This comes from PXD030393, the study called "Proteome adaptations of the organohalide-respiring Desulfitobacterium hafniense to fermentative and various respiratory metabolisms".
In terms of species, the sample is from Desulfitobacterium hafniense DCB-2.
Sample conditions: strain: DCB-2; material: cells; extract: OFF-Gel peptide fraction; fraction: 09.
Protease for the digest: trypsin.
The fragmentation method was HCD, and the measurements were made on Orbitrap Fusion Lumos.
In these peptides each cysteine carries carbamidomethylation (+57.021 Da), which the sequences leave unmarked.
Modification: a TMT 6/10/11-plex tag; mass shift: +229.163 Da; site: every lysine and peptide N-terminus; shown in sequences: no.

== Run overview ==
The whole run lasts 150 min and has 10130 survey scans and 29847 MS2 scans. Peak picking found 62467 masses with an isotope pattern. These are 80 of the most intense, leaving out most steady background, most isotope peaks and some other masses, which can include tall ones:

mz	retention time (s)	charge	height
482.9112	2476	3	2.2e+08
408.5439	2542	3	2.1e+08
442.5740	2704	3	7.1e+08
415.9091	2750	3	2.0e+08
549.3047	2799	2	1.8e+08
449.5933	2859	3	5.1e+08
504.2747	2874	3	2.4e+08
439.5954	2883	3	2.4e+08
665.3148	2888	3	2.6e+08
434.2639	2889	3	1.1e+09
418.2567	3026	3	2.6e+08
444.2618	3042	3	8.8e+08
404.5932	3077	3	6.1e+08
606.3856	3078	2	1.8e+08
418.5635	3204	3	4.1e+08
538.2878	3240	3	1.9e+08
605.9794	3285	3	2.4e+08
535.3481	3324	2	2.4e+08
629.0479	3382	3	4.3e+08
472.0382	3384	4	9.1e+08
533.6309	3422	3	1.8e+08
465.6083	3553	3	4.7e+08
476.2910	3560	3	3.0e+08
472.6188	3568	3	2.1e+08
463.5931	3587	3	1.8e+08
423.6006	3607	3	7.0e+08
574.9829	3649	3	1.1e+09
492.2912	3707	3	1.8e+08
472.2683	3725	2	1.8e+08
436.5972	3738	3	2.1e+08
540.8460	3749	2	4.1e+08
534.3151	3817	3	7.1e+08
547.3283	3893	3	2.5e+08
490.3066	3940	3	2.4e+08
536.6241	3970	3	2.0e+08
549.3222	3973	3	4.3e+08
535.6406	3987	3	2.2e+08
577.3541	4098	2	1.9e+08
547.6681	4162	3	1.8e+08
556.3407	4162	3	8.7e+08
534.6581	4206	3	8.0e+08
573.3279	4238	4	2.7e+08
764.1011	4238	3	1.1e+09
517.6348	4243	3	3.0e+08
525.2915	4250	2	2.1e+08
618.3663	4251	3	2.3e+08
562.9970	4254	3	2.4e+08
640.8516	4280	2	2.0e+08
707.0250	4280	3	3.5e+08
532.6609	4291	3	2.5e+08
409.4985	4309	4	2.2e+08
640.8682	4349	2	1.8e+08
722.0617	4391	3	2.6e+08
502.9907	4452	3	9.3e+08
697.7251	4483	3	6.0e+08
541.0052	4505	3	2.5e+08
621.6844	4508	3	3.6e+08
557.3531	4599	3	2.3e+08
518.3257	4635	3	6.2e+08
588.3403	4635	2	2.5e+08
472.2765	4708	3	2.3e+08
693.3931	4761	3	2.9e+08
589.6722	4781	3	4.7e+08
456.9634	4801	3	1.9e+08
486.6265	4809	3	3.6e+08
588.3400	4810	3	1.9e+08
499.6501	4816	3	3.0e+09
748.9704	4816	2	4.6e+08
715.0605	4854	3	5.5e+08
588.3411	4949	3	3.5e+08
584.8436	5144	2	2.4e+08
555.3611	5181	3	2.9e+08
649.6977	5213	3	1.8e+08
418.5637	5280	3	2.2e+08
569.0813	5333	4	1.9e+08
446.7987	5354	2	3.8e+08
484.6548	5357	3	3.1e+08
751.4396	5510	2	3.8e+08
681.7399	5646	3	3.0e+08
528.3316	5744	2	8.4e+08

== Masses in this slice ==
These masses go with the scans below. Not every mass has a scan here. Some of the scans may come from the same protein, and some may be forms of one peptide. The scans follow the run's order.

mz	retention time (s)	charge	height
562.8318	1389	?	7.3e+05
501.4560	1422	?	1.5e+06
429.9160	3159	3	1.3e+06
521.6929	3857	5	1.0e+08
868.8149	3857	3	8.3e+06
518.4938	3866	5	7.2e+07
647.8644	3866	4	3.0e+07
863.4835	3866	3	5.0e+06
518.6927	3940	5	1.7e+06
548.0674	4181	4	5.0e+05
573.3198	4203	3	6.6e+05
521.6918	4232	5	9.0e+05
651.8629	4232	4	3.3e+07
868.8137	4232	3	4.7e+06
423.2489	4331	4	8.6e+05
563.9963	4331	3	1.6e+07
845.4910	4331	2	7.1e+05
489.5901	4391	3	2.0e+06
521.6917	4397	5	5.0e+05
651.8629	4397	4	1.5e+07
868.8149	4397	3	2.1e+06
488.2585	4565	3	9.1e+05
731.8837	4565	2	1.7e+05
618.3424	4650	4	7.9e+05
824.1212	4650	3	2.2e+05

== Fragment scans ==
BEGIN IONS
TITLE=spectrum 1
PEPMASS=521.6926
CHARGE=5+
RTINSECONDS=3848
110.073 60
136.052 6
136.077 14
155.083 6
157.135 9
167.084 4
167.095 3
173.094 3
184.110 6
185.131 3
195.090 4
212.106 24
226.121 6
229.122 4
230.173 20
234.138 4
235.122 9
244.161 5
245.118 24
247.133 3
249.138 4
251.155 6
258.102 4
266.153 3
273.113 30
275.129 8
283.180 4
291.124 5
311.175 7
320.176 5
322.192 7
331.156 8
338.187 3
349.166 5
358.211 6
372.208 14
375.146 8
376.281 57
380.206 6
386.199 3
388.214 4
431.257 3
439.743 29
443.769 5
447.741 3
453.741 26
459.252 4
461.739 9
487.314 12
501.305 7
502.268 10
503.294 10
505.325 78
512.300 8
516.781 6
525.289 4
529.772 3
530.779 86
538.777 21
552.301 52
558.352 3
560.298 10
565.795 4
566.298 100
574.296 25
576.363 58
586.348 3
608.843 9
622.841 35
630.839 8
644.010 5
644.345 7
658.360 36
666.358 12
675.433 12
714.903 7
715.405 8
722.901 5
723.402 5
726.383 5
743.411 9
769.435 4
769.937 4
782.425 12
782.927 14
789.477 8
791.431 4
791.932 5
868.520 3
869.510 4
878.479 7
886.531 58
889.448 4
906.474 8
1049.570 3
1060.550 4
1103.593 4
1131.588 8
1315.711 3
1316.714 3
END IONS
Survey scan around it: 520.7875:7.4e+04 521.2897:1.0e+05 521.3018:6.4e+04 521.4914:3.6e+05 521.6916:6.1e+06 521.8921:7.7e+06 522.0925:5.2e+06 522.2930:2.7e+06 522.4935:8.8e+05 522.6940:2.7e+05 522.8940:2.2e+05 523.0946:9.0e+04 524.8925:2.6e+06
Best hit: RDQNYPGAIAIH[+15.9949]HPNVAEK
Assignment confidence: fair, 70%
From: Protease 1 (P15636, Achromobacter lyticus), a common contaminant, if the peptide is right
Peak identities: 110.073 = imm(H), 136.077 = imm(Y), 155.083 = internal PG, 157.135 = internal AI-CO, 184.110 = internal PN-CO, 185.131 = internal AI, 212.106 = internal PN, 226.121 = internal PGA, 230.173 = cleaved tag, 235.122 = internal HP, 244.161 = y2-H2O++, 251.155 = b2++, 291.124 = internal H[+15.9949]H, 311.175 = internal PNV, 338.187 = internal AIH[+15.9949], 349.166 = internal HPN, 372.208 = b4++, 376.281 = y1, 443.769 = y6++, 453.741 = b5++, 487.314 = y2-H2O, 501.305 = b2, 502.268 = b6++, 503.294 = y7-H2O++, 505.325 = y2, 512.300 = y7++, 530.779 = b7++, 558.352 = y3-H2O, 566.298 = b8++, 576.363 = y3, 622.841 = b9++, 644.010 = b15+++, 644.345 = b15+++ M+1, 658.360 = b10++, 675.433 = y4, 714.903 = b11++, 715.405 = b11++ M+1, 726.383 = b4-NH3, 743.411 = b4, 782.425 = b12-H2O++, 782.927 = b12-H2O++ M+1, 789.477 = y5, 791.431 = b12++, 791.932 = b12++ M+1, 868.520 = y6-H2O, 869.510 = y6-NH3, 878.479 = a5, 886.531 = y6, 889.448 = b5-NH3, 906.474 = b5, 1060.550 = b7, 1103.593 = a8, 1131.588 = b8, 1315.711 = b10, 1316.714 = b10 M+1

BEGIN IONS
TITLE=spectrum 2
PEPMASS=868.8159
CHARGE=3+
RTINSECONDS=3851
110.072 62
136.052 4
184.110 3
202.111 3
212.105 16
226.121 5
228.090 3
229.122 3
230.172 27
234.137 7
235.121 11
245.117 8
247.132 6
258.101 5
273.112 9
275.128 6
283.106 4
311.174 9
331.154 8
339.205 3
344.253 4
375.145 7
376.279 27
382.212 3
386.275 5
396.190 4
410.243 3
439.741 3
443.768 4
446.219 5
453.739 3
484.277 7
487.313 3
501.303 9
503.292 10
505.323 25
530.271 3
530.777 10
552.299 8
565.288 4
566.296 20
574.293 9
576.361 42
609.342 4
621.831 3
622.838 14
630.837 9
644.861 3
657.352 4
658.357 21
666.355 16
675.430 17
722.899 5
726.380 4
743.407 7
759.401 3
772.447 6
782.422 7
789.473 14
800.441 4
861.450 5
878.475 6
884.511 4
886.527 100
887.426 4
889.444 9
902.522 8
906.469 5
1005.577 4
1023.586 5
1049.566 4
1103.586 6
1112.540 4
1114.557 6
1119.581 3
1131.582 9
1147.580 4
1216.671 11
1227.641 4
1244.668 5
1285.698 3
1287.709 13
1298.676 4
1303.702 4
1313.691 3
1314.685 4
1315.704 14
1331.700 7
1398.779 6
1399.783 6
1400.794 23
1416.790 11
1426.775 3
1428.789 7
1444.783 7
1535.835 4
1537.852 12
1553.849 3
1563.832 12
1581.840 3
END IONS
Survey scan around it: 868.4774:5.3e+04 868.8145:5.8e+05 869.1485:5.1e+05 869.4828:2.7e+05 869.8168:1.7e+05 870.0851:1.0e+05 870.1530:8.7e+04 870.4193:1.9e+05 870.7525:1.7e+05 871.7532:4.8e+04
Best hit: not identified

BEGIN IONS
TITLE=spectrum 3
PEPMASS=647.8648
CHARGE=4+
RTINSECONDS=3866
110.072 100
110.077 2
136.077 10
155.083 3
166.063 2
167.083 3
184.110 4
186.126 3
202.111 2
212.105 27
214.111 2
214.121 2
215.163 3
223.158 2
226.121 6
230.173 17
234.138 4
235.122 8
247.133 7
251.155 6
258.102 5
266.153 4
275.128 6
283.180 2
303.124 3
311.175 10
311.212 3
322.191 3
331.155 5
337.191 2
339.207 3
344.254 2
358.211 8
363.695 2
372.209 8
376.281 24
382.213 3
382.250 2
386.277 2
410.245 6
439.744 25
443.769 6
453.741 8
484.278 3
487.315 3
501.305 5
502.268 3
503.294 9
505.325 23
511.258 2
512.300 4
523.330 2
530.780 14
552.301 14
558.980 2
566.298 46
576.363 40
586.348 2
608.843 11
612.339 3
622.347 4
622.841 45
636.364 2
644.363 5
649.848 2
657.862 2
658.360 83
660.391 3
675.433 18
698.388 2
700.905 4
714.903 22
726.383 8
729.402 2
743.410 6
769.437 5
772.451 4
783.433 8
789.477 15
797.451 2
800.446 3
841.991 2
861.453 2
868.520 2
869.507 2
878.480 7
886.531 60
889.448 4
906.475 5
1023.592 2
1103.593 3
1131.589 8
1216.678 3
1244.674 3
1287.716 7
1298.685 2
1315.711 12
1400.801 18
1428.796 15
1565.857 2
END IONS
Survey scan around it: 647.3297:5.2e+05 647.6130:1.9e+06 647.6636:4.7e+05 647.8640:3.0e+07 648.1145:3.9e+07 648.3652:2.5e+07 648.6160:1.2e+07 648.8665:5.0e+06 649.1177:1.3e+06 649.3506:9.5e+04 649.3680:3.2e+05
Best hit: RDQNYPGAIAIHHPNVAEK
Assignment confidence: firm, 99%
From: Protease 1 (P15636, Achromobacter lyticus), a common contaminant
Peak identities: 110.072 = imm(H), 136.077 = imm(Y), 155.083 = internal PG, 184.110 = internal PN-CO, 186.126 = internal NV-CO, 212.105 = internal PN, 214.121 = internal NV, 226.121 = internal PGA, 230.173 = cleaved tag, 235.122 = internal HP, 247.133 = internal HH-CO, 251.155 = b2++, 275.128 = internal HH, 311.175 = internal PNV, 322.191 = internal AIH, 339.207 = internal PGAI, 363.695 = b4-NH3++, 372.209 = b4++, 376.281 = y1, 382.213 = internal PNVA, 386.277 = b1, 410.245 = internal PGAIA, 443.769 = y6++, 453.741 = b5++, 484.278 = b2-NH3, 487.315 = y2-H2O, 501.305 = b2, 502.268 = b6++, 503.294 = y7-H2O++, 505.325 = y2, 511.258 = internal PNVAE, 512.300 = y7++, 523.330 = internal PGAIAI, 530.780 = b7++, 566.298 = b8++, 576.363 = y3, 612.339 = b3-NH3, 622.841 = b9++, 649.848 = b10-NH3++, 658.360 = b10++, 675.433 = y4, 714.903 = b11++, 726.383 = b4-NH3, 743.410 = b4, 772.451 = y5-NH3, 783.433 = b12++, 789.477 = y5, 841.991 = y14++, 868.520 = y6-H2O, 869.507 = y6-NH3, 878.480 = a5, 886.531 = y6, 889.448 = b5-NH3, 906.475 = b5, 1023.592 = y7, 1103.593 = a8, 1131.589 = b8, 1216.678 = a9, 1244.674 = b9, 1287.716 = a10, 1298.685 = b10-NH3, 1315.711 = b10, 1400.801 = a11, 1428.796 = b11, 1565.857 = b12

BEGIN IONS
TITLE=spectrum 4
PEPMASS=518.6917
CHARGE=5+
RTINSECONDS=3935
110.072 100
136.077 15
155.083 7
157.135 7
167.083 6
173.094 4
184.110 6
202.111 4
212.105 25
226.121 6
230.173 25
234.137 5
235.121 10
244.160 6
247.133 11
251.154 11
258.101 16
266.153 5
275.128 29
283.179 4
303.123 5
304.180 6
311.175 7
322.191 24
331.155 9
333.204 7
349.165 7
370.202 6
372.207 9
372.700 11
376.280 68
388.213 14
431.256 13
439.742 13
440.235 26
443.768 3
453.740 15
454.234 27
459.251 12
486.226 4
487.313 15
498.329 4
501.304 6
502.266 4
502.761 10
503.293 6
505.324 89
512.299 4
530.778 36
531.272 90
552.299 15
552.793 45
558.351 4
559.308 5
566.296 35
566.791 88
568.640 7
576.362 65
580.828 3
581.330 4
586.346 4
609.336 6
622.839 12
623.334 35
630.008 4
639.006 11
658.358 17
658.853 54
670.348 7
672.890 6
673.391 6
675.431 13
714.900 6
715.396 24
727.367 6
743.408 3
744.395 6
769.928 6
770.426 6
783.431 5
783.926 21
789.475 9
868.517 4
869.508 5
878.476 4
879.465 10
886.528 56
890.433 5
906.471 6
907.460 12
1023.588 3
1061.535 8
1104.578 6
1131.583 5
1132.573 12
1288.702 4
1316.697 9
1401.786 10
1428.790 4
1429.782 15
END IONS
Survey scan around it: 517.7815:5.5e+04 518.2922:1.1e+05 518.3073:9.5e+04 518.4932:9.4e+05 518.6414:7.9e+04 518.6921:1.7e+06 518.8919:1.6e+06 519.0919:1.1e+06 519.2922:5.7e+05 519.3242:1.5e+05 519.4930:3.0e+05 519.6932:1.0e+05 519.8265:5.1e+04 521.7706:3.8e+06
Compared with scan 3, this peptide measures about 0.99 Da heavier. Recurring here: that scan's y2, y3, y4, y5, y6, y6++, y7 and y7++. Moved by the same mass, divided by the ion's charge: that scan's b4 to 744.395, b4++ to 372.700, b5 to 907.460, b5++ to 454.234, b6++ to 502.761.
Best hit: RDQN[+0.9840]YPGAIAIHHPNVAEK
Assignment confidence: tentative, 50%
Not ruled out: RDQ[+0.9840]NYPGAIAIHHPNVAEK (tentative, 45%)
Same sequence; the site is what is uncertain.
From: Protease 1 (P15636, Achromobacter lyticus), a common contaminant
Peak identities, assuming the first: 110.072 = imm(H), 136.077 = imm(Y), 155.083 = internal PG, 184.110 = internal PN-CO, 212.105 = internal PN, 226.121 = internal PGA, 230.173 = cleaved tag, 235.121 = internal HP, 244.160 = y2-H2O++, 247.133 = internal HH-CO, 251.154 = b2++, 275.128 = internal HH, 311.175 = internal PNV, 322.191 = internal AIH, 349.165 = internal HPN, 372.700 = b4++, 376.280 = y1, 388.213 = internal IHH, 443.768 = y6++, 454.234 = b5++, 459.251 = internal AIHH, 486.226 = internal HHPN, 487.313 = y2-H2O, 501.304 = b2, 502.761 = b6++, 503.293 = y7-H2O++, 505.324 = y2, 512.299 = y7++, 531.272 = b7++, 558.351 = y3-H2O, 566.791 = b8++, 568.640 = b13+++, 576.362 = y3, 580.828 = y8++, 581.330 = y8++ M+1, 623.334 = b9++, 639.006 = b15+++, 658.853 = b10++, 672.890 = y10++, 673.391 = y10++ M+1, 675.431 = y4, 715.396 = b11++, 727.367 = b4-NH3, 744.395 = b4, 783.926 = b12++, 789.475 = y5, 868.517 = y6-H2O, 869.508 = y6-NH3, 879.465 = a5, 886.528 = y6, 890.433 = b5-NH3, 907.460 = b5, 1023.588 = y7, 1061.535 = b7, 1104.578 = a8, 1132.573 = b8, 1288.702 = a10, 1316.697 = b10, 1401.786 = a11, 1429.782 = b11

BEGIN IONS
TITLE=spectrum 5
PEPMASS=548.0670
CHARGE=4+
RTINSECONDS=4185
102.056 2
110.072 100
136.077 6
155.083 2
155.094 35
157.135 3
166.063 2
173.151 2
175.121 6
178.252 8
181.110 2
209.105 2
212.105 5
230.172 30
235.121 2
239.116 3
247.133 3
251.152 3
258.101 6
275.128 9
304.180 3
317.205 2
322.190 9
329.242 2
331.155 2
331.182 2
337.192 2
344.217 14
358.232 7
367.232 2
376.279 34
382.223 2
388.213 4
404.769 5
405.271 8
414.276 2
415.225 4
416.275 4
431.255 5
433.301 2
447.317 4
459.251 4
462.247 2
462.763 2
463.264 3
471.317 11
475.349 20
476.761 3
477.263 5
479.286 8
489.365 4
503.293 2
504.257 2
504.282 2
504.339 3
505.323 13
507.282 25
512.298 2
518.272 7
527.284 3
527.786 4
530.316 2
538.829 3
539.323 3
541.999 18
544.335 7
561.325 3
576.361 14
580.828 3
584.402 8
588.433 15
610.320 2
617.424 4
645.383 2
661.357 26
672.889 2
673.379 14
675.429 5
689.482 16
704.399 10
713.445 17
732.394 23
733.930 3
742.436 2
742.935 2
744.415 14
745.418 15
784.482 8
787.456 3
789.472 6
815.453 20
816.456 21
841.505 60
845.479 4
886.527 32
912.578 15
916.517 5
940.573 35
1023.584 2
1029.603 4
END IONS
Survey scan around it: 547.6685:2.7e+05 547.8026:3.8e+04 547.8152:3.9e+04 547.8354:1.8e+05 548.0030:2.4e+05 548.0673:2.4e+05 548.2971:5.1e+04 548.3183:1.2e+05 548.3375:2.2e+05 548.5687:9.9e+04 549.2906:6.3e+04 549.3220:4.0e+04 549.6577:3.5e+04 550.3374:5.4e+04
Relative to scan 3, the neutral mass is about 399.19 Da lighter. Recurring here: that scan's y1, y2, y3, y4, y5, y6, y7 and y7++. Moved by the same mass: scan 3's b4 to 344.217 (b1 here), b5 to 507.282 (b2 here), b8 to 732.394 (b5 here), b9 to 845.479 (b6 here), b10 to 916.517 (b7 here).
Best hit: NYPGAIAIHHPNVAEK
Assignment confidence: firm, 99%
From: Protease 1 (P15636, Achromobacter lyticus), a common contaminant
Peak identities: 102.056 = imm(E), 110.072 = imm(H), 136.077 = imm(Y), 230.172 = cleaved tag, 322.190 = internal AIH, 344.217 = b1, 376.279 = y1, 388.213 = internal IHH, 459.251 = internal AIHH, 479.286 = a2, 503.293 = y7-H2O++, 505.323 = y2, 507.282 = b2, 512.298 = y7++, 576.361 = y3, 580.828 = y8++, 661.357 = b4, 672.889 = y10++, 675.429 = y4, 704.399 = a5, 732.394 = b5, 789.472 = y5, 845.479 = b6, 886.527 = y6, 916.517 = b7, 1023.584 = y7, 1029.603 = b8

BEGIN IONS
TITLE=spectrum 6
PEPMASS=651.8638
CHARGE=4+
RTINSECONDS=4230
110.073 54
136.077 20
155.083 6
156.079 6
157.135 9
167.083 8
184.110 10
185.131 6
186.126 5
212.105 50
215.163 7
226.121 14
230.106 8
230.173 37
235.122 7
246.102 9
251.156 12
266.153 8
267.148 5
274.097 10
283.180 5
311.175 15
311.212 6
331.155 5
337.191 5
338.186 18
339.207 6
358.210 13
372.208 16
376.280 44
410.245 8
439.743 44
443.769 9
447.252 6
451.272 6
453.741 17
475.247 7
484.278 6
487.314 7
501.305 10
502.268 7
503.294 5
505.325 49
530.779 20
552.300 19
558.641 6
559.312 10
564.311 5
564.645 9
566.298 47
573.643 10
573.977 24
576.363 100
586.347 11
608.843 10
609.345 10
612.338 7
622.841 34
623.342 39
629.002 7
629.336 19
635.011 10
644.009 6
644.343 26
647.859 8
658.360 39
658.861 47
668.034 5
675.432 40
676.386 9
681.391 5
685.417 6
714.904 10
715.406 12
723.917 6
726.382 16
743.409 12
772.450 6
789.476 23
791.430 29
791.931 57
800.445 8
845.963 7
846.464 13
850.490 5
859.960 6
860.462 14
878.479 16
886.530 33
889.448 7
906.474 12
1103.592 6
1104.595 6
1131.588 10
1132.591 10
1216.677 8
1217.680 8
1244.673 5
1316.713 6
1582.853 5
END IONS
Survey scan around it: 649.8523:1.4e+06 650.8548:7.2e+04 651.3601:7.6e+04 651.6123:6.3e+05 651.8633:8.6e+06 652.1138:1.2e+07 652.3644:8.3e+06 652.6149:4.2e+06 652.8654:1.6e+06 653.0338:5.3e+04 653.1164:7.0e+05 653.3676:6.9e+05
Compared with scan 3, the neutral mass is about 16.00 Da heavier. Recurring here: that scan's b11++, y1, y2, y3, y4, y5, y6 and y6++. Moved by the same mass, divided by the ion's charge: that scan's b12++ to 791.430.
Best hit: RDQNYPGAIAIH[+15.9949]HPNVAEK
Assignment confidence: good, 85%
From: Protease 1 (P15636, Achromobacter lyticus), a common contaminant
Peak identities: 110.073 = imm(H), 136.077 = imm(Y), 155.083 = internal PG, 157.135 = internal AI-CO, 184.110 = internal PN-CO, 185.131 = internal AI, 212.105 = internal PN, 226.121 = internal PGA, 230.173 = cleaved tag, 235.122 = internal HP, 251.156 = b2++, 267.148 = internal IH[+15.9949], 311.175 = internal PNV, 338.186 = internal AIH[+15.9949], 339.207 = internal PGAI, 372.208 = b4++, 376.280 = y1, 410.245 = internal PGAIA, 443.769 = y6++, 451.272 = internal IAIH[+15.9949], 453.741 = b5++, 475.247 = internal AIH[+15.9949]H, 484.278 = b2-NH3, 487.314 = y2-H2O, 501.305 = b2, 502.268 = b6++, 503.294 = y7-H2O++, 505.325 = y2, 530.779 = b7++, 566.298 = b8++, 573.643 = b13+++, 576.363 = y3, 612.338 = b3-NH3, 622.841 = b9++, 623.342 = b9++ M+1, 644.009 = b15+++, 658.360 = b10++, 658.861 = b10++ M+1, 675.432 = y4, 714.904 = b11++, 715.406 = b11++ M+1, 726.382 = b4-NH3, 743.409 = b4, 772.450 = y5-NH3, 789.476 = y5, 791.430 = b12++, 859.960 = b13++, 878.479 = a5, 886.530 = y6, 889.448 = b5-NH3, 906.474 = b5, 1103.592 = a8, 1104.595 = a8 M+1, 1131.588 = b8, 1132.591 = b8 M+1, 1216.677 = a9, 1217.680 = a9 M+1, 1244.673 = b9

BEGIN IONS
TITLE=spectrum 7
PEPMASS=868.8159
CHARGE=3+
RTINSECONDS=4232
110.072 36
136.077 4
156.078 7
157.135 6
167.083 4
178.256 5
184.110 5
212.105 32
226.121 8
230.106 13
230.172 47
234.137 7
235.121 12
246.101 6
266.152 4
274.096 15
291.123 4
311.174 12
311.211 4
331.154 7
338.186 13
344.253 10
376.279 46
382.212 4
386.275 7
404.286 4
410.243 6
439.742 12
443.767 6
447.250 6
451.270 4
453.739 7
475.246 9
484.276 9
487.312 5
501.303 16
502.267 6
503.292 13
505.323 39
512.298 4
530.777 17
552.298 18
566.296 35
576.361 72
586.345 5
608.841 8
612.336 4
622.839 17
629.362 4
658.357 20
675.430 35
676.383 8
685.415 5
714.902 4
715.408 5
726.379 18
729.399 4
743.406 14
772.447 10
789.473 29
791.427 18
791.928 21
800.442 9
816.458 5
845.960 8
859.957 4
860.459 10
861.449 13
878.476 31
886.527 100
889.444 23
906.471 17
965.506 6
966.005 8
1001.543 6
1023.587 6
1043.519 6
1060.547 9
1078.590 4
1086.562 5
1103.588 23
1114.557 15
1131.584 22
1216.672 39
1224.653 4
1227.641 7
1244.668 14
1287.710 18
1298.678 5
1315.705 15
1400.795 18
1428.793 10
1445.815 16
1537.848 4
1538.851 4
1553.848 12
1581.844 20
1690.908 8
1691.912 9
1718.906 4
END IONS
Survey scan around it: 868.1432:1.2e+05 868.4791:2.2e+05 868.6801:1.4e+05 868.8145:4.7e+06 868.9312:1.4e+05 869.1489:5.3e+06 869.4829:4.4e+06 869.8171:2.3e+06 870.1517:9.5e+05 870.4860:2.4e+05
Same neutral mass as scan 6, in a different charge state and at about the same time. Recurring here: scan 6's b13++, y1, y2, y3, y4, y5, y6 and y6++.
Best hit: RDQNYPGAIAIH[+15.9949]HPNVAEK
Assignment confidence: good, 90%
From: Protease 1 (P15636, Achromobacter lyticus), a common contaminant
Peak identities: 110.072 = imm(H), 136.077 = imm(Y), 184.110 = internal PN-CO, 212.105 = internal PN, 226.121 = internal PGA, 230.172 = cleaved tag, 235.121 = internal HP, 291.123 = internal H[+15.9949]H, 311.174 = internal PNV, 338.186 = internal AIH[+15.9949], 376.279 = y1, 382.212 = internal PNVA, 386.275 = b1, 410.243 = internal PGAIA, 443.767 = y6++, 451.270 = internal IAIH[+15.9949], 453.739 = b5++, 475.246 = internal AIH[+15.9949]H, 484.276 = b2-NH3, 487.312 = y2-H2O, 501.303 = b2, 502.267 = b6++, 503.292 = y7-H2O++, 505.323 = y2, 512.298 = y7++, 530.777 = b7++, 566.296 = b8++, 576.361 = y3, 612.336 = b3-NH3, 622.839 = b9++, 629.362 = b3, 658.357 = b10++, 675.430 = y4, 714.902 = b11++, 715.408 = a4, 726.379 = b4-NH3, 743.406 = b4, 772.447 = y5-NH3, 789.473 = y5, 791.427 = b12++, 791.928 = b12++ M+1, 859.957 = b13++, 878.476 = a5, 886.527 = y6, 889.444 = b5-NH3, 906.471 = b5, 965.506 = b15++, 966.005 = b15++ M+1, 1023.587 = y7, 1043.519 = b7-NH3, 1060.547 = b7, 1103.588 = a8, 1114.557 = b8-NH3, 1131.584 = b8, 1216.672 = a9, 1227.641 = b9-NH3, 1244.668 = b9, 1287.710 = a10, 1298.678 = b10-NH3, 1315.705 = b10, 1400.795 = a11, 1428.793 = b11, 1553.848 = a12, 1581.844 = b12, 1690.908 = a13, 1691.912 = a13 M+1, 1718.906 = b13

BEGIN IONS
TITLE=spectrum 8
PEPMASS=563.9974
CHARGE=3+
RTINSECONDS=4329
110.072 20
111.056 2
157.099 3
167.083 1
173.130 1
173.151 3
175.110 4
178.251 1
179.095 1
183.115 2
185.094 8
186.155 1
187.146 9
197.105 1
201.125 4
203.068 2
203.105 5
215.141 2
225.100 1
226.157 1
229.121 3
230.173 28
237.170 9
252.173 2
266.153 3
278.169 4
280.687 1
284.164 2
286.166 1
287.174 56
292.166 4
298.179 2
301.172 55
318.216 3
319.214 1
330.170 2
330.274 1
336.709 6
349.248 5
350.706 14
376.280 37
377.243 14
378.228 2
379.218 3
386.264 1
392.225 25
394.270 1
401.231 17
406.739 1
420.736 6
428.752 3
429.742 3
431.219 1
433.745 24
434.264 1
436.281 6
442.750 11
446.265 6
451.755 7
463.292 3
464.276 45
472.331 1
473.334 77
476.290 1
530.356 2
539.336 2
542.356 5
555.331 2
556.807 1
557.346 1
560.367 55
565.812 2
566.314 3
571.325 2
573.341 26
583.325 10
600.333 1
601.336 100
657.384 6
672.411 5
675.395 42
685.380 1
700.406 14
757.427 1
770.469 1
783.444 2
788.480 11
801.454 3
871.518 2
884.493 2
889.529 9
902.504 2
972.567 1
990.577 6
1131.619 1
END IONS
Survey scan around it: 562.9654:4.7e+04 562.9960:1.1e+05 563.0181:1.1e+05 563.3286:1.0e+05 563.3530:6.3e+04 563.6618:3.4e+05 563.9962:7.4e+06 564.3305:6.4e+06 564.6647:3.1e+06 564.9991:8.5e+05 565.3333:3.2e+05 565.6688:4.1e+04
Best hit: FSHVTTIDSPK
Assignment confidence: firm, 99%
From: TRAP dicarboxylate transporter, DctP subunit (Dhaf_1067, B8FZQ3)
Peak identities: 110.072 = imm(H), 157.099 = internal SP-CO, 167.083 = internal SP-H2O, 173.130 = internal VT-CO, 175.110 = internal TT-CO, 183.115 = internal VT-H2O, 185.094 = internal SP, 187.146 = internal TI-CO, 197.105 = internal SH-CO, 201.125 = internal VT, 203.068 = internal DS, 203.105 = internal TT, 215.141 = internal TI, 225.100 = internal SH, 229.121 = internal ID, 230.173 = cleaved tag, 237.170 = y2++, 280.687 = y3++, 292.166 = b3-H2O++, 301.172 = b3++, 330.170 = internal TID, 349.248 = a1, 350.706 = b4++, 376.280 = y1, 377.243 = b1, 392.225 = b5-H2O++, 401.231 = b5++, 431.219 = internal TTID, 436.281 = a2, 442.750 = b6-H2O++, 446.265 = b2-H2O, 451.755 = b6++, 464.276 = b2, 473.334 = y2, 542.356 = y3-H2O, 556.807 = b8-H2O++, 560.367 = y3, 565.812 = b8++, 573.341 = a3, 583.325 = b3-H2O, 601.336 = b3, 657.384 = y4-H2O, 672.411 = a4, 675.395 = y4, 700.406 = b4, 770.469 = y5-H2O, 783.444 = b5-H2O, 788.480 = y5, 801.454 = b5, 871.518 = y6-H2O, 884.493 = b6-H2O, 889.529 = y6, 902.504 = b6, 972.567 = y7-H2O, 990.577 = y7

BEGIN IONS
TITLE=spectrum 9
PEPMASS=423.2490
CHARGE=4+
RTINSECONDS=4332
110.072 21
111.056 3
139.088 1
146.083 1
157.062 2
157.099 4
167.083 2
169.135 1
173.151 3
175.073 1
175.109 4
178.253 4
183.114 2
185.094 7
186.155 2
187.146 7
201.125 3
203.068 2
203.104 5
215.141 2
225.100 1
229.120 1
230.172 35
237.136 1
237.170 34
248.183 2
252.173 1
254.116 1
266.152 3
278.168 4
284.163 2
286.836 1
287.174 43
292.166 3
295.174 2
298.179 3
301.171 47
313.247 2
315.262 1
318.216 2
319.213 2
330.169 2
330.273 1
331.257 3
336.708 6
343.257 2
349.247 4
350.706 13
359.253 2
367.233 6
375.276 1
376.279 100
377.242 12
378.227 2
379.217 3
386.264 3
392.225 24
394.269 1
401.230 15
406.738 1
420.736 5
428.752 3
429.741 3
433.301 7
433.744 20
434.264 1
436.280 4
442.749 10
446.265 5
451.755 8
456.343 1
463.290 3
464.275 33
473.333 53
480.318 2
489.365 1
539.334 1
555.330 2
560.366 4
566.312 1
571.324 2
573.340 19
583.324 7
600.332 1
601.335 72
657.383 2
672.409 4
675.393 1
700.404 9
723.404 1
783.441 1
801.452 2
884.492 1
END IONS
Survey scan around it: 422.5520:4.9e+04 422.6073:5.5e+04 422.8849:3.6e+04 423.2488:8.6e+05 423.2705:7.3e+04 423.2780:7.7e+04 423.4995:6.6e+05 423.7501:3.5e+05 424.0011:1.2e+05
Same neutral mass as scan 8, at another charge and at about the same time. The peaks in common include scan 8's b5, b5++, b6++, y1, y2, y2++, y3 and y4.
Best hit: FSHVTTIDSPK
Assignment confidence: firm, 99%
From: TRAP dicarboxylate transporter, DctP subunit (Dhaf_1067, B8FZQ3)
Peak identities: 110.072 = imm(H), 157.099 = internal SP-CO, 167.083 = internal SP-H2O, 175.073 = internal DS-CO, 175.109 = internal TT-CO, 183.114 = internal VT-H2O, 185.094 = internal SP, 187.146 = internal TI-CO, 201.125 = internal VT, 203.068 = internal DS, 203.104 = internal TT, 215.141 = internal TI, 225.100 = internal SH, 229.120 = internal ID, 230.172 = cleaved tag, 237.136 = internal HV, 237.170 = y2++, 292.166 = b3-H2O++, 301.171 = b3++, 330.169 = internal TID, 349.247 = a1, 350.706 = b4++, 359.253 = y1-NH3, 376.279 = y1, 377.242 = b1, 392.225 = b5-H2O++, 401.230 = b5++, 436.280 = a2, 442.749 = b6-H2O++, 446.265 = b2-H2O, 451.755 = b6++, 464.275 = b2, 473.333 = y2, 560.366 = y3, 573.340 = a3, 583.324 = b3-H2O, 601.335 = b3, 657.383 = y4-H2O, 672.409 = a4, 675.393 = y4, 700.404 = b4, 783.441 = b5-H2O, 801.452 = b5, 884.492 = b6-H2O

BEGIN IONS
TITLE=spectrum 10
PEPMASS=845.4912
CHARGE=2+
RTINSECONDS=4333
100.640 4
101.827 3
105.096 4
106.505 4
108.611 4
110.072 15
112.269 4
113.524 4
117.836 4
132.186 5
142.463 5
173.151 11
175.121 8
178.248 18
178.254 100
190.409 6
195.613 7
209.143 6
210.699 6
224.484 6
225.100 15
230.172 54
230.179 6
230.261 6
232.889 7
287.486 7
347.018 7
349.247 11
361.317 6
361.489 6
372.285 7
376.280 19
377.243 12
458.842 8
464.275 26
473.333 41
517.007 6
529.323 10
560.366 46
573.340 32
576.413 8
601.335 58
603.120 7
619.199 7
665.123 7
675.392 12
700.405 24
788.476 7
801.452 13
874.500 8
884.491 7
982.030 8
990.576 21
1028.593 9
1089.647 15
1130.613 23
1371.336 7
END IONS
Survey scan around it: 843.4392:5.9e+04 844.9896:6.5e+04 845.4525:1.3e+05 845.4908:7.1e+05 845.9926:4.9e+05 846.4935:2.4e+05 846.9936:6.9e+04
The same neutral mass as scan 9, at another charge and at about the same time. The peaks in common include that scan's b2, b3, b4, b5, y1, y2, y3 and y4.
Best hit: FSHVTTIDSPK
Assignment confidence: firm, 99%
From: TRAP dicarboxylate transporter, DctP subunit (Dhaf_1067, B8FZQ3)
Peak identities: 110.072 = imm(H), 225.100 = internal SH, 230.172 = cleaved tag, 349.247 = a1, 376.280 = y1, 377.243 = b1, 464.275 = b2, 473.333 = y2, 560.366 = y3, 573.340 = a3, 601.335 = b3, 675.392 = y4, 700.405 = b4, 788.476 = y5, 801.452 = b5, 884.491 = b6-H2O, 990.576 = y7, 1089.647 = y8, 1130.613 = b8

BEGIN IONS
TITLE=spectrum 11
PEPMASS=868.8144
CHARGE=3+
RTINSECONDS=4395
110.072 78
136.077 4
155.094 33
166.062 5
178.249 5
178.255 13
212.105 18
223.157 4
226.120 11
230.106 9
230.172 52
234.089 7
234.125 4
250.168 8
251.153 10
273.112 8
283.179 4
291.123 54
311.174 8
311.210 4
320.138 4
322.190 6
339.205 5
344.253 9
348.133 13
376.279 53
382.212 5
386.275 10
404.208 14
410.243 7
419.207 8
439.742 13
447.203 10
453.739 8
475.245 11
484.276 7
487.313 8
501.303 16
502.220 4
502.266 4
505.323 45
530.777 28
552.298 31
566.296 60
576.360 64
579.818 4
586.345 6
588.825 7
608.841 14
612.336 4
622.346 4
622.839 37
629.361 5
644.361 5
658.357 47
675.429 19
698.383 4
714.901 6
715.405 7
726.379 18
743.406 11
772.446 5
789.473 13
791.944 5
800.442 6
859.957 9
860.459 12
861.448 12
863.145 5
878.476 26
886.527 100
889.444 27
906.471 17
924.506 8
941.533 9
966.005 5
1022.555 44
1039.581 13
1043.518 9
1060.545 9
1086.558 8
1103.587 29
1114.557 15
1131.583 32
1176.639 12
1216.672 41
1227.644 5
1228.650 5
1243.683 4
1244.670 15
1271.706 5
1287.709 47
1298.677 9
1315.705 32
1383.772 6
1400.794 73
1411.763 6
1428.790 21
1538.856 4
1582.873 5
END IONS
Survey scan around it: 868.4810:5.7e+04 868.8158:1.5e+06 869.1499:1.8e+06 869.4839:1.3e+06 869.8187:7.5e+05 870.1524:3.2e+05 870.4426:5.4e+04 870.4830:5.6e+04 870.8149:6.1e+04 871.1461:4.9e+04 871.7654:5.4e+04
The same precursor as scan 7, but 3 min later. A modification may sit on another residue here, which would move the fragments between the two sites. Recurring here: that scan's b11++, b13++, y1, y2, y3, y4, y5 and y6.
Best hit: RDQNYPGAIAIHH[+15.9949]PNVAEK
Assignment confidence: good, 90%
From: Protease 1 (P15636, Achromobacter lyticus), a common contaminant
Peak identities: 110.072 = imm(H), 136.077 = imm(Y), 212.105 = internal PN, 226.120 = internal PGA, 230.172 = cleaved tag, 251.153 = b2++, 291.123 = internal HH[+15.9949], 311.174 = internal PNV, 322.190 = internal AIH, 339.205 = internal PGAI, 376.279 = y1, 382.212 = internal PNVA, 386.275 = b1, 404.208 = internal IHH[+15.9949], 410.243 = internal PGAIA, 453.739 = b5++, 475.245 = internal AIHH[+15.9949], 484.276 = b2-NH3, 487.313 = y2-H2O, 501.303 = b2, 502.220 = internal HH[+15.9949]PN, 502.266 = b6++, 505.323 = y2, 530.777 = b7++, 566.296 = b8++, 576.360 = y3, 579.818 = y8-H2O++, 588.825 = y8++, 612.336 = b3-NH3, 622.839 = b9++, 629.361 = b3, 658.357 = b10++, 675.429 = y4, 714.901 = b11++, 715.405 = b11++ M+1, 726.379 = b4-NH3, 743.406 = b4, 772.446 = y5-NH3, 789.473 = y5, 859.957 = b13++, 860.459 = b13++ M+1, 863.145 = parent-NH3+++, 878.476 = a5, 886.527 = y6, 889.444 = b5-NH3, 906.471 = b5, 1022.555 = y7-NH3, 1039.581 = y7, 1043.518 = b7-NH3, 1060.545 = b7, 1103.587 = a8, 1114.557 = b8-NH3, 1131.583 = b8, 1176.639 = y8, 1216.672 = a9, 1227.644 = b9-NH3, 1228.650 = b9-NH3 M+1, 1244.670 = b9, 1271.706 = y9-H2O, 1287.709 = a10, 1298.677 = b10-NH3, 1315.705 = b10, 1400.794 = a11, 1411.763 = b11-NH3, 1428.790 = b11

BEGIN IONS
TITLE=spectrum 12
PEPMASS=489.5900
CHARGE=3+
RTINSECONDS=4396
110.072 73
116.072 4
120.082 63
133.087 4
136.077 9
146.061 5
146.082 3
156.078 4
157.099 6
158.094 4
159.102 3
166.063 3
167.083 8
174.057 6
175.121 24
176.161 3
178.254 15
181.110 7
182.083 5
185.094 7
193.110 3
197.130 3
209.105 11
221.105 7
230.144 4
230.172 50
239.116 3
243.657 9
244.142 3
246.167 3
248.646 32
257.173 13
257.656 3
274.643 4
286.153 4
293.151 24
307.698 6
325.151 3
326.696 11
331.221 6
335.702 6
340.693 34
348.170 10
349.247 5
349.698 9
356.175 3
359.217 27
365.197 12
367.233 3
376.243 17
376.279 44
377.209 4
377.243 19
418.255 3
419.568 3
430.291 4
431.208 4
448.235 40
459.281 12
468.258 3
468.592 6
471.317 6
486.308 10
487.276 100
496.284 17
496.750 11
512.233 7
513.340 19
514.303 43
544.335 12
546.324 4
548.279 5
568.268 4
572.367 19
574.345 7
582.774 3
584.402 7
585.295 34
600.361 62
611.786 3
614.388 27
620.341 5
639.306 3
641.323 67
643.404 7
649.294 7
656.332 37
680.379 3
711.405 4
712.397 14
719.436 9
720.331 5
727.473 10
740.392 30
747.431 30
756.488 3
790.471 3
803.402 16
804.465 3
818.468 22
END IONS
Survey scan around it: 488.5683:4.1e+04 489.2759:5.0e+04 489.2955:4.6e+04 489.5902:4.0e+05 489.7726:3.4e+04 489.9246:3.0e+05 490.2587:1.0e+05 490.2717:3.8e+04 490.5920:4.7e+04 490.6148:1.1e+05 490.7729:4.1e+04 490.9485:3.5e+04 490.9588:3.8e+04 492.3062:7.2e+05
Best hit: EQLFAHM[+15.9949]W[+3.9949]R
Assignment confidence: good, 90%
From: Stage 0 sporulation protein A homolog (Dhaf_1285, B8G223)
Peak identities: 110.072 = imm(H), 120.082 = imm(F), 158.094 = y1-NH3, 175.121 = y1, 230.172 = cleaved tag, 293.151 = y4-CH4SO++, 325.151 = y4++, 331.221 = a1, 348.170 = y2-NH3, 356.175 = internal FAH, 359.217 = b1, 365.197 = y2, 448.235 = y3-CH4SO, 459.281 = a2, 468.258 = parent-CH4SO+++, 487.276 = b2, 512.233 = y3, 572.367 = a3, 585.295 = y4-CH4SO, 600.361 = b3, 649.294 = y4, 656.332 = y5-CH4SO, 719.436 = a4, 720.331 = y5, 747.431 = b4, 790.471 = a5, 803.402 = y6-CH4SO, 818.468 = b5

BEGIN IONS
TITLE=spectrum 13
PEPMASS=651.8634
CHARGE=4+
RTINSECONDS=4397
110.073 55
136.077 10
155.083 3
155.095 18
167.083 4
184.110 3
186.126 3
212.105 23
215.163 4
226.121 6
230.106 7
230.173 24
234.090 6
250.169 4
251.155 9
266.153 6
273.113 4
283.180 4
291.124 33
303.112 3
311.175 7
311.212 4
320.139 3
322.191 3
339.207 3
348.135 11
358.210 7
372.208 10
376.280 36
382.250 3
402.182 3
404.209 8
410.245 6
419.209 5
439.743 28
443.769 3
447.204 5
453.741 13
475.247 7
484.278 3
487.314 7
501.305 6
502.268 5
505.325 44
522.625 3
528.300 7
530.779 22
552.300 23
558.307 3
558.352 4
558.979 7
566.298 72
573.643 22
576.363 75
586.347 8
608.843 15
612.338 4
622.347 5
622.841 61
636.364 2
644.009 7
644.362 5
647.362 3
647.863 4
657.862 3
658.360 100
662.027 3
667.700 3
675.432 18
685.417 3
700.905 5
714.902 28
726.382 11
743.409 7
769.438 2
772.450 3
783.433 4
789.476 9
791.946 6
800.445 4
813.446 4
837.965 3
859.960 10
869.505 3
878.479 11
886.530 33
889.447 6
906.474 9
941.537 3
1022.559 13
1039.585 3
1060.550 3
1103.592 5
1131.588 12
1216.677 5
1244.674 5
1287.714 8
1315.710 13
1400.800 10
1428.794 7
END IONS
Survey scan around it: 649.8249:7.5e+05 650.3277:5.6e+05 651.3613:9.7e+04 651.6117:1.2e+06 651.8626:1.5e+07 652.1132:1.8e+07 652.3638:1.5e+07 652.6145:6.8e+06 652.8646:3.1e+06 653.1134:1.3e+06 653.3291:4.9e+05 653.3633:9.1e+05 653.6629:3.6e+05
The same neutral mass as scan 7, at another charge, but 3 min later. A modification may sit on another residue here, which would move the fragments between the two sites. The peaks in common include scan 7's b13++, y1, y2, y3, y4, y5, y6 and y6++.
Best hit: RDQNYPGAIAIHH[+15.9949]PNVAEK
Assignment confidence: good, 90%
From: Protease 1 (P15636, Achromobacter lyticus), a common contaminant
Peak identities: 110.073 = imm(H), 136.077 = imm(Y), 155.083 = internal PG, 184.110 = internal PN-CO, 212.105 = internal PN, 226.121 = internal PGA, 230.173 = cleaved tag, 251.155 = b2++, 291.124 = internal HH[+15.9949], 311.175 = internal PNV, 322.191 = internal AIH, 339.207 = internal PGAI, 372.208 = b4++, 376.280 = y1, 404.209 = internal IHH[+15.9949], 410.245 = internal PGAIA, 443.769 = y6++, 453.741 = b5++, 475.247 = internal AIHH[+15.9949], 484.278 = b2-NH3, 487.314 = y2-H2O, 501.305 = b2, 502.268 = b6++, 505.325 = y2, 522.625 = b12+++, 530.779 = b7++, 558.352 = y3-H2O, 566.298 = b8++, 573.643 = b13+++, 576.363 = y3, 612.338 = b3-NH3, 622.841 = b9++, 636.364 = y9-H2O++, 644.009 = b15+++, 647.362 = parent-H2O++++, 658.360 = b10++, 675.432 = y4, 714.902 = b11++, 726.382 = b4-NH3, 743.409 = b4, 772.450 = y5-NH3, 783.433 = b12++, 789.476 = y5, 859.960 = b13++, 869.505 = y6-NH3, 878.479 = a5, 886.530 = y6, 889.447 = b5-NH3, 906.474 = b5, 1022.559 = y7-NH3, 1039.585 = y7, 1060.550 = b7, 1103.592 = a8, 1131.588 = b8, 1216.677 = a9, 1244.674 = b9, 1287.714 = a10, 1315.710 = b10, 1400.800 = a11, 1428.794 = b11

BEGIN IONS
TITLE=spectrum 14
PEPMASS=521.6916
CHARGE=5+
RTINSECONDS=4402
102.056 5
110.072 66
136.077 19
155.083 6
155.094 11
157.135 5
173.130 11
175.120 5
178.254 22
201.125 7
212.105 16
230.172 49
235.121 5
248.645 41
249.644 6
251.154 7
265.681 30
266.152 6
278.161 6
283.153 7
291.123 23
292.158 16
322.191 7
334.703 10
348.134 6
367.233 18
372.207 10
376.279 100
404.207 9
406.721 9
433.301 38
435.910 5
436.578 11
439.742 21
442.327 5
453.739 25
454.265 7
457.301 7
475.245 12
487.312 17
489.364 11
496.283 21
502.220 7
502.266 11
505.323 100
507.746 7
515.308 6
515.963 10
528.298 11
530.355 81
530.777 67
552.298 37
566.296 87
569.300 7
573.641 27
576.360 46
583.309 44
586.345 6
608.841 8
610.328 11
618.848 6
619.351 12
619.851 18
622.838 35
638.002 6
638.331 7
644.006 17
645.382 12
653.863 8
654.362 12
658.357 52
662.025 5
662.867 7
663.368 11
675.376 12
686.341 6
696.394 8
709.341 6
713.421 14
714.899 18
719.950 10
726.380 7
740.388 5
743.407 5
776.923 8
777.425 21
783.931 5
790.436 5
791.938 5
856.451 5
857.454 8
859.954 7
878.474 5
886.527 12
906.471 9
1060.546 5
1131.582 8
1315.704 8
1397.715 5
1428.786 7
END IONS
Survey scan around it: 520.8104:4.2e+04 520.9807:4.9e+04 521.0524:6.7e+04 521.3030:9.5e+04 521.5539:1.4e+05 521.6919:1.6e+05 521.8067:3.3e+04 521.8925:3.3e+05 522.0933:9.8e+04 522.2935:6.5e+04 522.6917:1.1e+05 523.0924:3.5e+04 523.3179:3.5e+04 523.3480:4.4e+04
Best hit: RDQNYPGAIAIHH[+15.9949]PNVAEK
Assignment confidence: speculative, 35%
Not ruled out: RDQNYPGAIAIH[+15.9949]HPNVAEK (speculative, 35%)
Same sequence; the site is what is uncertain.
From: Protease 1 (P15636, Achromobacter lyticus), a common contaminant, if the peptide is right
Peak identities, assuming the first: 102.056 = imm(E), 110.072 = imm(H), 136.077 = imm(Y), 155.083 = internal PG, 212.105 = internal PN, 230.172 = cleaved tag, 251.154 = b2++, 291.123 = internal HH[+15.9949], 322.191 = internal AIH, 372.207 = b4++, 376.279 = y1, 404.207 = internal IHH[+15.9949], 453.739 = b5++, 475.245 = internal AIHH[+15.9949], 487.312 = y2-H2O, 502.220 = internal HH[+15.9949]PN, 502.266 = b6++, 505.323 = y2, 530.777 = b7++, 566.296 = b8++, 573.641 = b13+++, 576.360 = y3, 622.838 = b9++, 644.006 = b15+++, 658.357 = b10++, 714.899 = b11++, 726.380 = b4-NH3, 740.388 = y18+++, 743.407 = b4, 859.954 = b13++, 878.474 = a5, 886.527 = y6, 906.471 = b5, 1060.546 = b7, 1131.582 = b8, 1315.704 = b10, 1428.786 = b11

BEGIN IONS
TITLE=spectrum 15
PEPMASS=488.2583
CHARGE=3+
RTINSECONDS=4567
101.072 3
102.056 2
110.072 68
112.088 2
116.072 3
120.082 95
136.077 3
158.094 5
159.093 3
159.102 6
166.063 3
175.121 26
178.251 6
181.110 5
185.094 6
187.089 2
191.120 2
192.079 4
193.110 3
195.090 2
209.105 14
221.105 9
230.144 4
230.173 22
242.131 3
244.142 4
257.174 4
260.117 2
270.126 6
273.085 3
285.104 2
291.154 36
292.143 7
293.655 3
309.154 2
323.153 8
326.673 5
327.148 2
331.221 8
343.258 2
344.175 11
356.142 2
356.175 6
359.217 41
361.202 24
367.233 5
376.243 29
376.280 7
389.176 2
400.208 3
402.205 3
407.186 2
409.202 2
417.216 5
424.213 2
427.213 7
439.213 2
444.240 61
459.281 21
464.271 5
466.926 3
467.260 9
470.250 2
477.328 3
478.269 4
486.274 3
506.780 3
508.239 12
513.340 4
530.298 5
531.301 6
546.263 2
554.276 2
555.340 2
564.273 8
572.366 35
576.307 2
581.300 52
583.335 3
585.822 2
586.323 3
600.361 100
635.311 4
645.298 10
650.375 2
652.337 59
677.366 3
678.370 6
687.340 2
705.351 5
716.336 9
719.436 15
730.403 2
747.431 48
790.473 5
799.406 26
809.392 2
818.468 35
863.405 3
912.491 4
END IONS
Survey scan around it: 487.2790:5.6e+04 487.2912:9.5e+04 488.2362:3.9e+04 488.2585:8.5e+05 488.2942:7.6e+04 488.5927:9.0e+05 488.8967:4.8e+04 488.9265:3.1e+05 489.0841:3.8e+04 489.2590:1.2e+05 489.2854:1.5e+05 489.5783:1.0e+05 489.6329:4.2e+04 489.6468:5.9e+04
Against scan 12, the neutral mass is about 4.00 Da lighter. The peaks in common include that scan's b1, b3, b4, b5 and y1. Moved by the same mass, divided by the ion's charge: that scan's y2 to 361.202, y3 to 508.239, y4 to 645.298, y4++ to 323.153, y5 to 716.336.
Best hit: EQLFAHM[+15.9949]WR
Assignment confidence: firm, 99%
From: Stage 0 sporulation protein A homolog (Dhaf_1285, B8G223)
Peak identities: 101.072 = imm(Q), 102.056 = imm(E), 110.072 = imm(H), 112.088 = imm(R-NH3), 120.082 = imm(F), 158.094 = y1-NH3, 159.093 = imm(W), 175.121 = y1, 181.110 = internal AH-CO, 209.105 = internal AH, 230.173 = cleaved tag, 285.104 = internal HM[+15.9949], 291.154 = y4-CH4SO++, 323.153 = y4++, 331.221 = a1, 344.175 = y2-NH3, 356.142 = internal AHM[+15.9949], 356.175 = internal FAH, 359.217 = b1, 361.202 = y2, 444.240 = y3-CH4SO, 459.281 = a2, 466.926 = parent-CH4SO+++, 470.250 = b2-NH3, 478.269 = b6++, 508.239 = y3, 572.366 = a3, 581.300 = y4-CH4SO, 583.335 = b3-NH3, 600.361 = b3, 645.298 = y4, 652.337 = y5-CH4SO, 716.336 = y5, 719.436 = a4, 730.403 = b4-NH3, 747.431 = b4, 790.473 = a5, 799.406 = y6-CH4SO, 818.468 = b5, 863.405 = y6, 912.491 = y7-CH4SO

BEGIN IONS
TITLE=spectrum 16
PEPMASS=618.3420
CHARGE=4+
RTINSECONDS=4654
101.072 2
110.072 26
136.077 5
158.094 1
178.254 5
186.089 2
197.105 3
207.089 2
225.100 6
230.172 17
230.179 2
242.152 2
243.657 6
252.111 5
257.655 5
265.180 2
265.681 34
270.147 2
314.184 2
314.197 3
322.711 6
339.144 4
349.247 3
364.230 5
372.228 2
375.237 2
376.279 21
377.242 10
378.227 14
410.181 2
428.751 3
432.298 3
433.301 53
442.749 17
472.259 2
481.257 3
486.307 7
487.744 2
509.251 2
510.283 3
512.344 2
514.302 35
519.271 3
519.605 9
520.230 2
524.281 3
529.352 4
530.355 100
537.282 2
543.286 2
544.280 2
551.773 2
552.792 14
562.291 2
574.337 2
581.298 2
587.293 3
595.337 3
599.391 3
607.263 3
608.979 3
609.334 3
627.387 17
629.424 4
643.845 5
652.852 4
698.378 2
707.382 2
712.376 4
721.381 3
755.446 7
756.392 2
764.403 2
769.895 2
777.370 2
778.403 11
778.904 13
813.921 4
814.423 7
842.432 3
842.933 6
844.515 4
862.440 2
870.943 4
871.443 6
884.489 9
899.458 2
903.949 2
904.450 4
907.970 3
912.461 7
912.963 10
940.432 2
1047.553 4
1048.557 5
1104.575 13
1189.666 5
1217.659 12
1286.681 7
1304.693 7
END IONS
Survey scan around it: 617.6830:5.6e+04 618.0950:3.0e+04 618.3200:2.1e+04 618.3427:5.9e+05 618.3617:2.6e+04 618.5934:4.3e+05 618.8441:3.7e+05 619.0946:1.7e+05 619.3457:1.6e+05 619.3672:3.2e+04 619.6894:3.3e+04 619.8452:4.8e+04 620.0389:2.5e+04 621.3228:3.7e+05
Best hit: FHLQEYGISHNAGGTVPGK
Assignment confidence: firm, 99%
From: site-specific DNA-methyltransferase (adenine-specific) (Dhaf_0632, B8FV52)
Peak identities: 101.072 = imm(Q), 110.072 = imm(H), 136.077 = imm(Y), 158.094 = internal NA-CO, 186.089 = internal NA, 197.105 = internal SH-CO, 207.089 = internal SH-H2O, 225.100 = internal SH, 230.172 = cleaved tag, 242.152 = internal LQ, 252.111 = internal HN, 257.655 = b2++, 265.681 = y3++, 314.197 = b3++, 339.144 = internal SHN, 349.247 = a1, 376.279 = y1, 377.242 = b1, 378.227 = b4++, 410.181 = internal SHNA, 433.301 = y2, 442.749 = b5++, 481.257 = b10+++, 486.307 = a2, 512.344 = y3-H2O, 514.302 = b2, 519.271 = b11+++, 524.281 = b6++, 530.355 = y3, 544.280 = b7-NH3++, 552.792 = b7++, 599.391 = a3, 609.334 = b8++, 627.387 = b3, 629.424 = y4, 643.845 = b9-H2O++, 652.852 = b9++, 712.376 = b10-H2O++, 721.381 = b10++, 755.446 = b4, 769.895 = b11-NH3++, 778.403 = b11++, 778.904 = b11++ M+1, 813.921 = b12++, 814.423 = b12++ M+1, 842.432 = b13++, 842.933 = b13++ M+1, 844.515 = y7, 870.943 = b14++, 871.443 = b14++ M+1, 884.489 = b5, 912.461 = b15-H2O++, 912.963 = b15-NH3++, 1047.553 = b6, 1048.557 = b6 M+1, 1104.575 = b7, 1189.666 = a8, 1217.659 = b8, 1286.681 = b9-H2O, 1304.693 = b9

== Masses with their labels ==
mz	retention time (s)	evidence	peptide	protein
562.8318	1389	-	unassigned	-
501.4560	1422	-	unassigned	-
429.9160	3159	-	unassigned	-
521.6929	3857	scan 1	RDQNYPGAIAIH[+15.9949]HPNVAEK (uncertain)	Protease 1 (P15636) of Achromobacter lyticus, a contaminant, if the peptide is right
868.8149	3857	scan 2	unassigned	-
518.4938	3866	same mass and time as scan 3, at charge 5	RDQNYPGAIAIHHPNVAEK	Protease 1 (P15636) of Achromobacter lyticus, a contaminant
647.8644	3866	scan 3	RDQNYPGAIAIHHPNVAEK	Protease 1 (P15636) of Achromobacter lyticus, a contaminant
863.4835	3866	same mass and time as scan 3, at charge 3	RDQNYPGAIAIHHPNVAEK	Protease 1 (P15636) of Achromobacter lyticus, a contaminant
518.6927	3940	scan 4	RDQN[+0.9840]YPGAIAIHHPNVAEK (site uncertain)	Protease 1 (P15636) of Achromobacter lyticus, a contaminant
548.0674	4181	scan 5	NYPGAIAIHHPNVAEK	Protease 1 (P15636) of Achromobacter lyticus, a contaminant
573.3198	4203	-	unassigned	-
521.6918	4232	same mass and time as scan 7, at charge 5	RDQNYPGAIAIH[+15.9949]HPNVAEK	Protease 1 (P15636) of Achromobacter lyticus, a contaminant
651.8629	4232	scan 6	RDQNYPGAIAIH[+15.9949]HPNVAEK	Protease 1 (P15636) of Achromobacter lyticus, a contaminant
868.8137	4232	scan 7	RDQNYPGAIAIH[+15.9949]HPNVAEK	Protease 1 (P15636) of Achromobacter lyticus, a contaminant
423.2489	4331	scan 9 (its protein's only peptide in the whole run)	FSHVTTIDSPK	TRAP dicarboxylate transporter, DctP subunit (B8FZQ3) (rests on one peptide)
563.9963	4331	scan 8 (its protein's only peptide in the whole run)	FSHVTTIDSPK	TRAP dicarboxylate transporter, DctP subunit (B8FZQ3) (rests on one peptide)
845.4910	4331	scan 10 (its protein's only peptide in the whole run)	FSHVTTIDSPK	TRAP dicarboxylate transporter, DctP subunit (B8FZQ3) (rests on one peptide)
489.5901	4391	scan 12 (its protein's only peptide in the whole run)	EQLFAHM[+15.9949]W[+3.9949]R	Stage 0 sporulation protein A homolog (B8G223) (rests on one peptide)
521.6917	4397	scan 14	RDQNYPGAIAIHH[+15.9949]PNVAEK (only a guess)	Protease 1 (P15636) of Achromobacter lyticus, a contaminant, if the peptide is right
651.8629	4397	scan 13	RDQNYPGAIAIHH[+15.9949]PNVAEK	Protease 1 (P15636) of Achromobacter lyticus, a contaminant
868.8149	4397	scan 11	RDQNYPGAIAIHH[+15.9949]PNVAEK	Protease 1 (P15636) of Achromobacter lyticus, a contaminant
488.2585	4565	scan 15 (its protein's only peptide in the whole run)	EQLFAHM[+15.9949]WR	Stage 0 sporulation protein A homolog (B8G223) (rests on one peptide)
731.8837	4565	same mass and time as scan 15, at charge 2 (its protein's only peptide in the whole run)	EQLFAHM[+15.9949]WR	Stage 0 sporulation protein A homolog (B8G223) (rests on one peptide)
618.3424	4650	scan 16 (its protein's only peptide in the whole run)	FHLQEYGISHNAGGTVPGK	site-specific DNA-methyltransferase (adenine-specific) (B8FV52) (rests on one peptide)
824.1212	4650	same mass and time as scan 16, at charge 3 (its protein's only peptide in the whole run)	FHLQEYGISHNAGGTVPGK	site-specific DNA-methyltransferase (adenine-specific) (B8FV52) (rests on one peptide)

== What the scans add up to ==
- Scans 3, 4, 5, 6, 7, 11 and 13: 2 peptides of Protease 1 (P15636, Achromobacter lyticus), a common contaminant. These scans cover residues 342-360 of its 653 residues. Scans 1 and 14 may belong here too.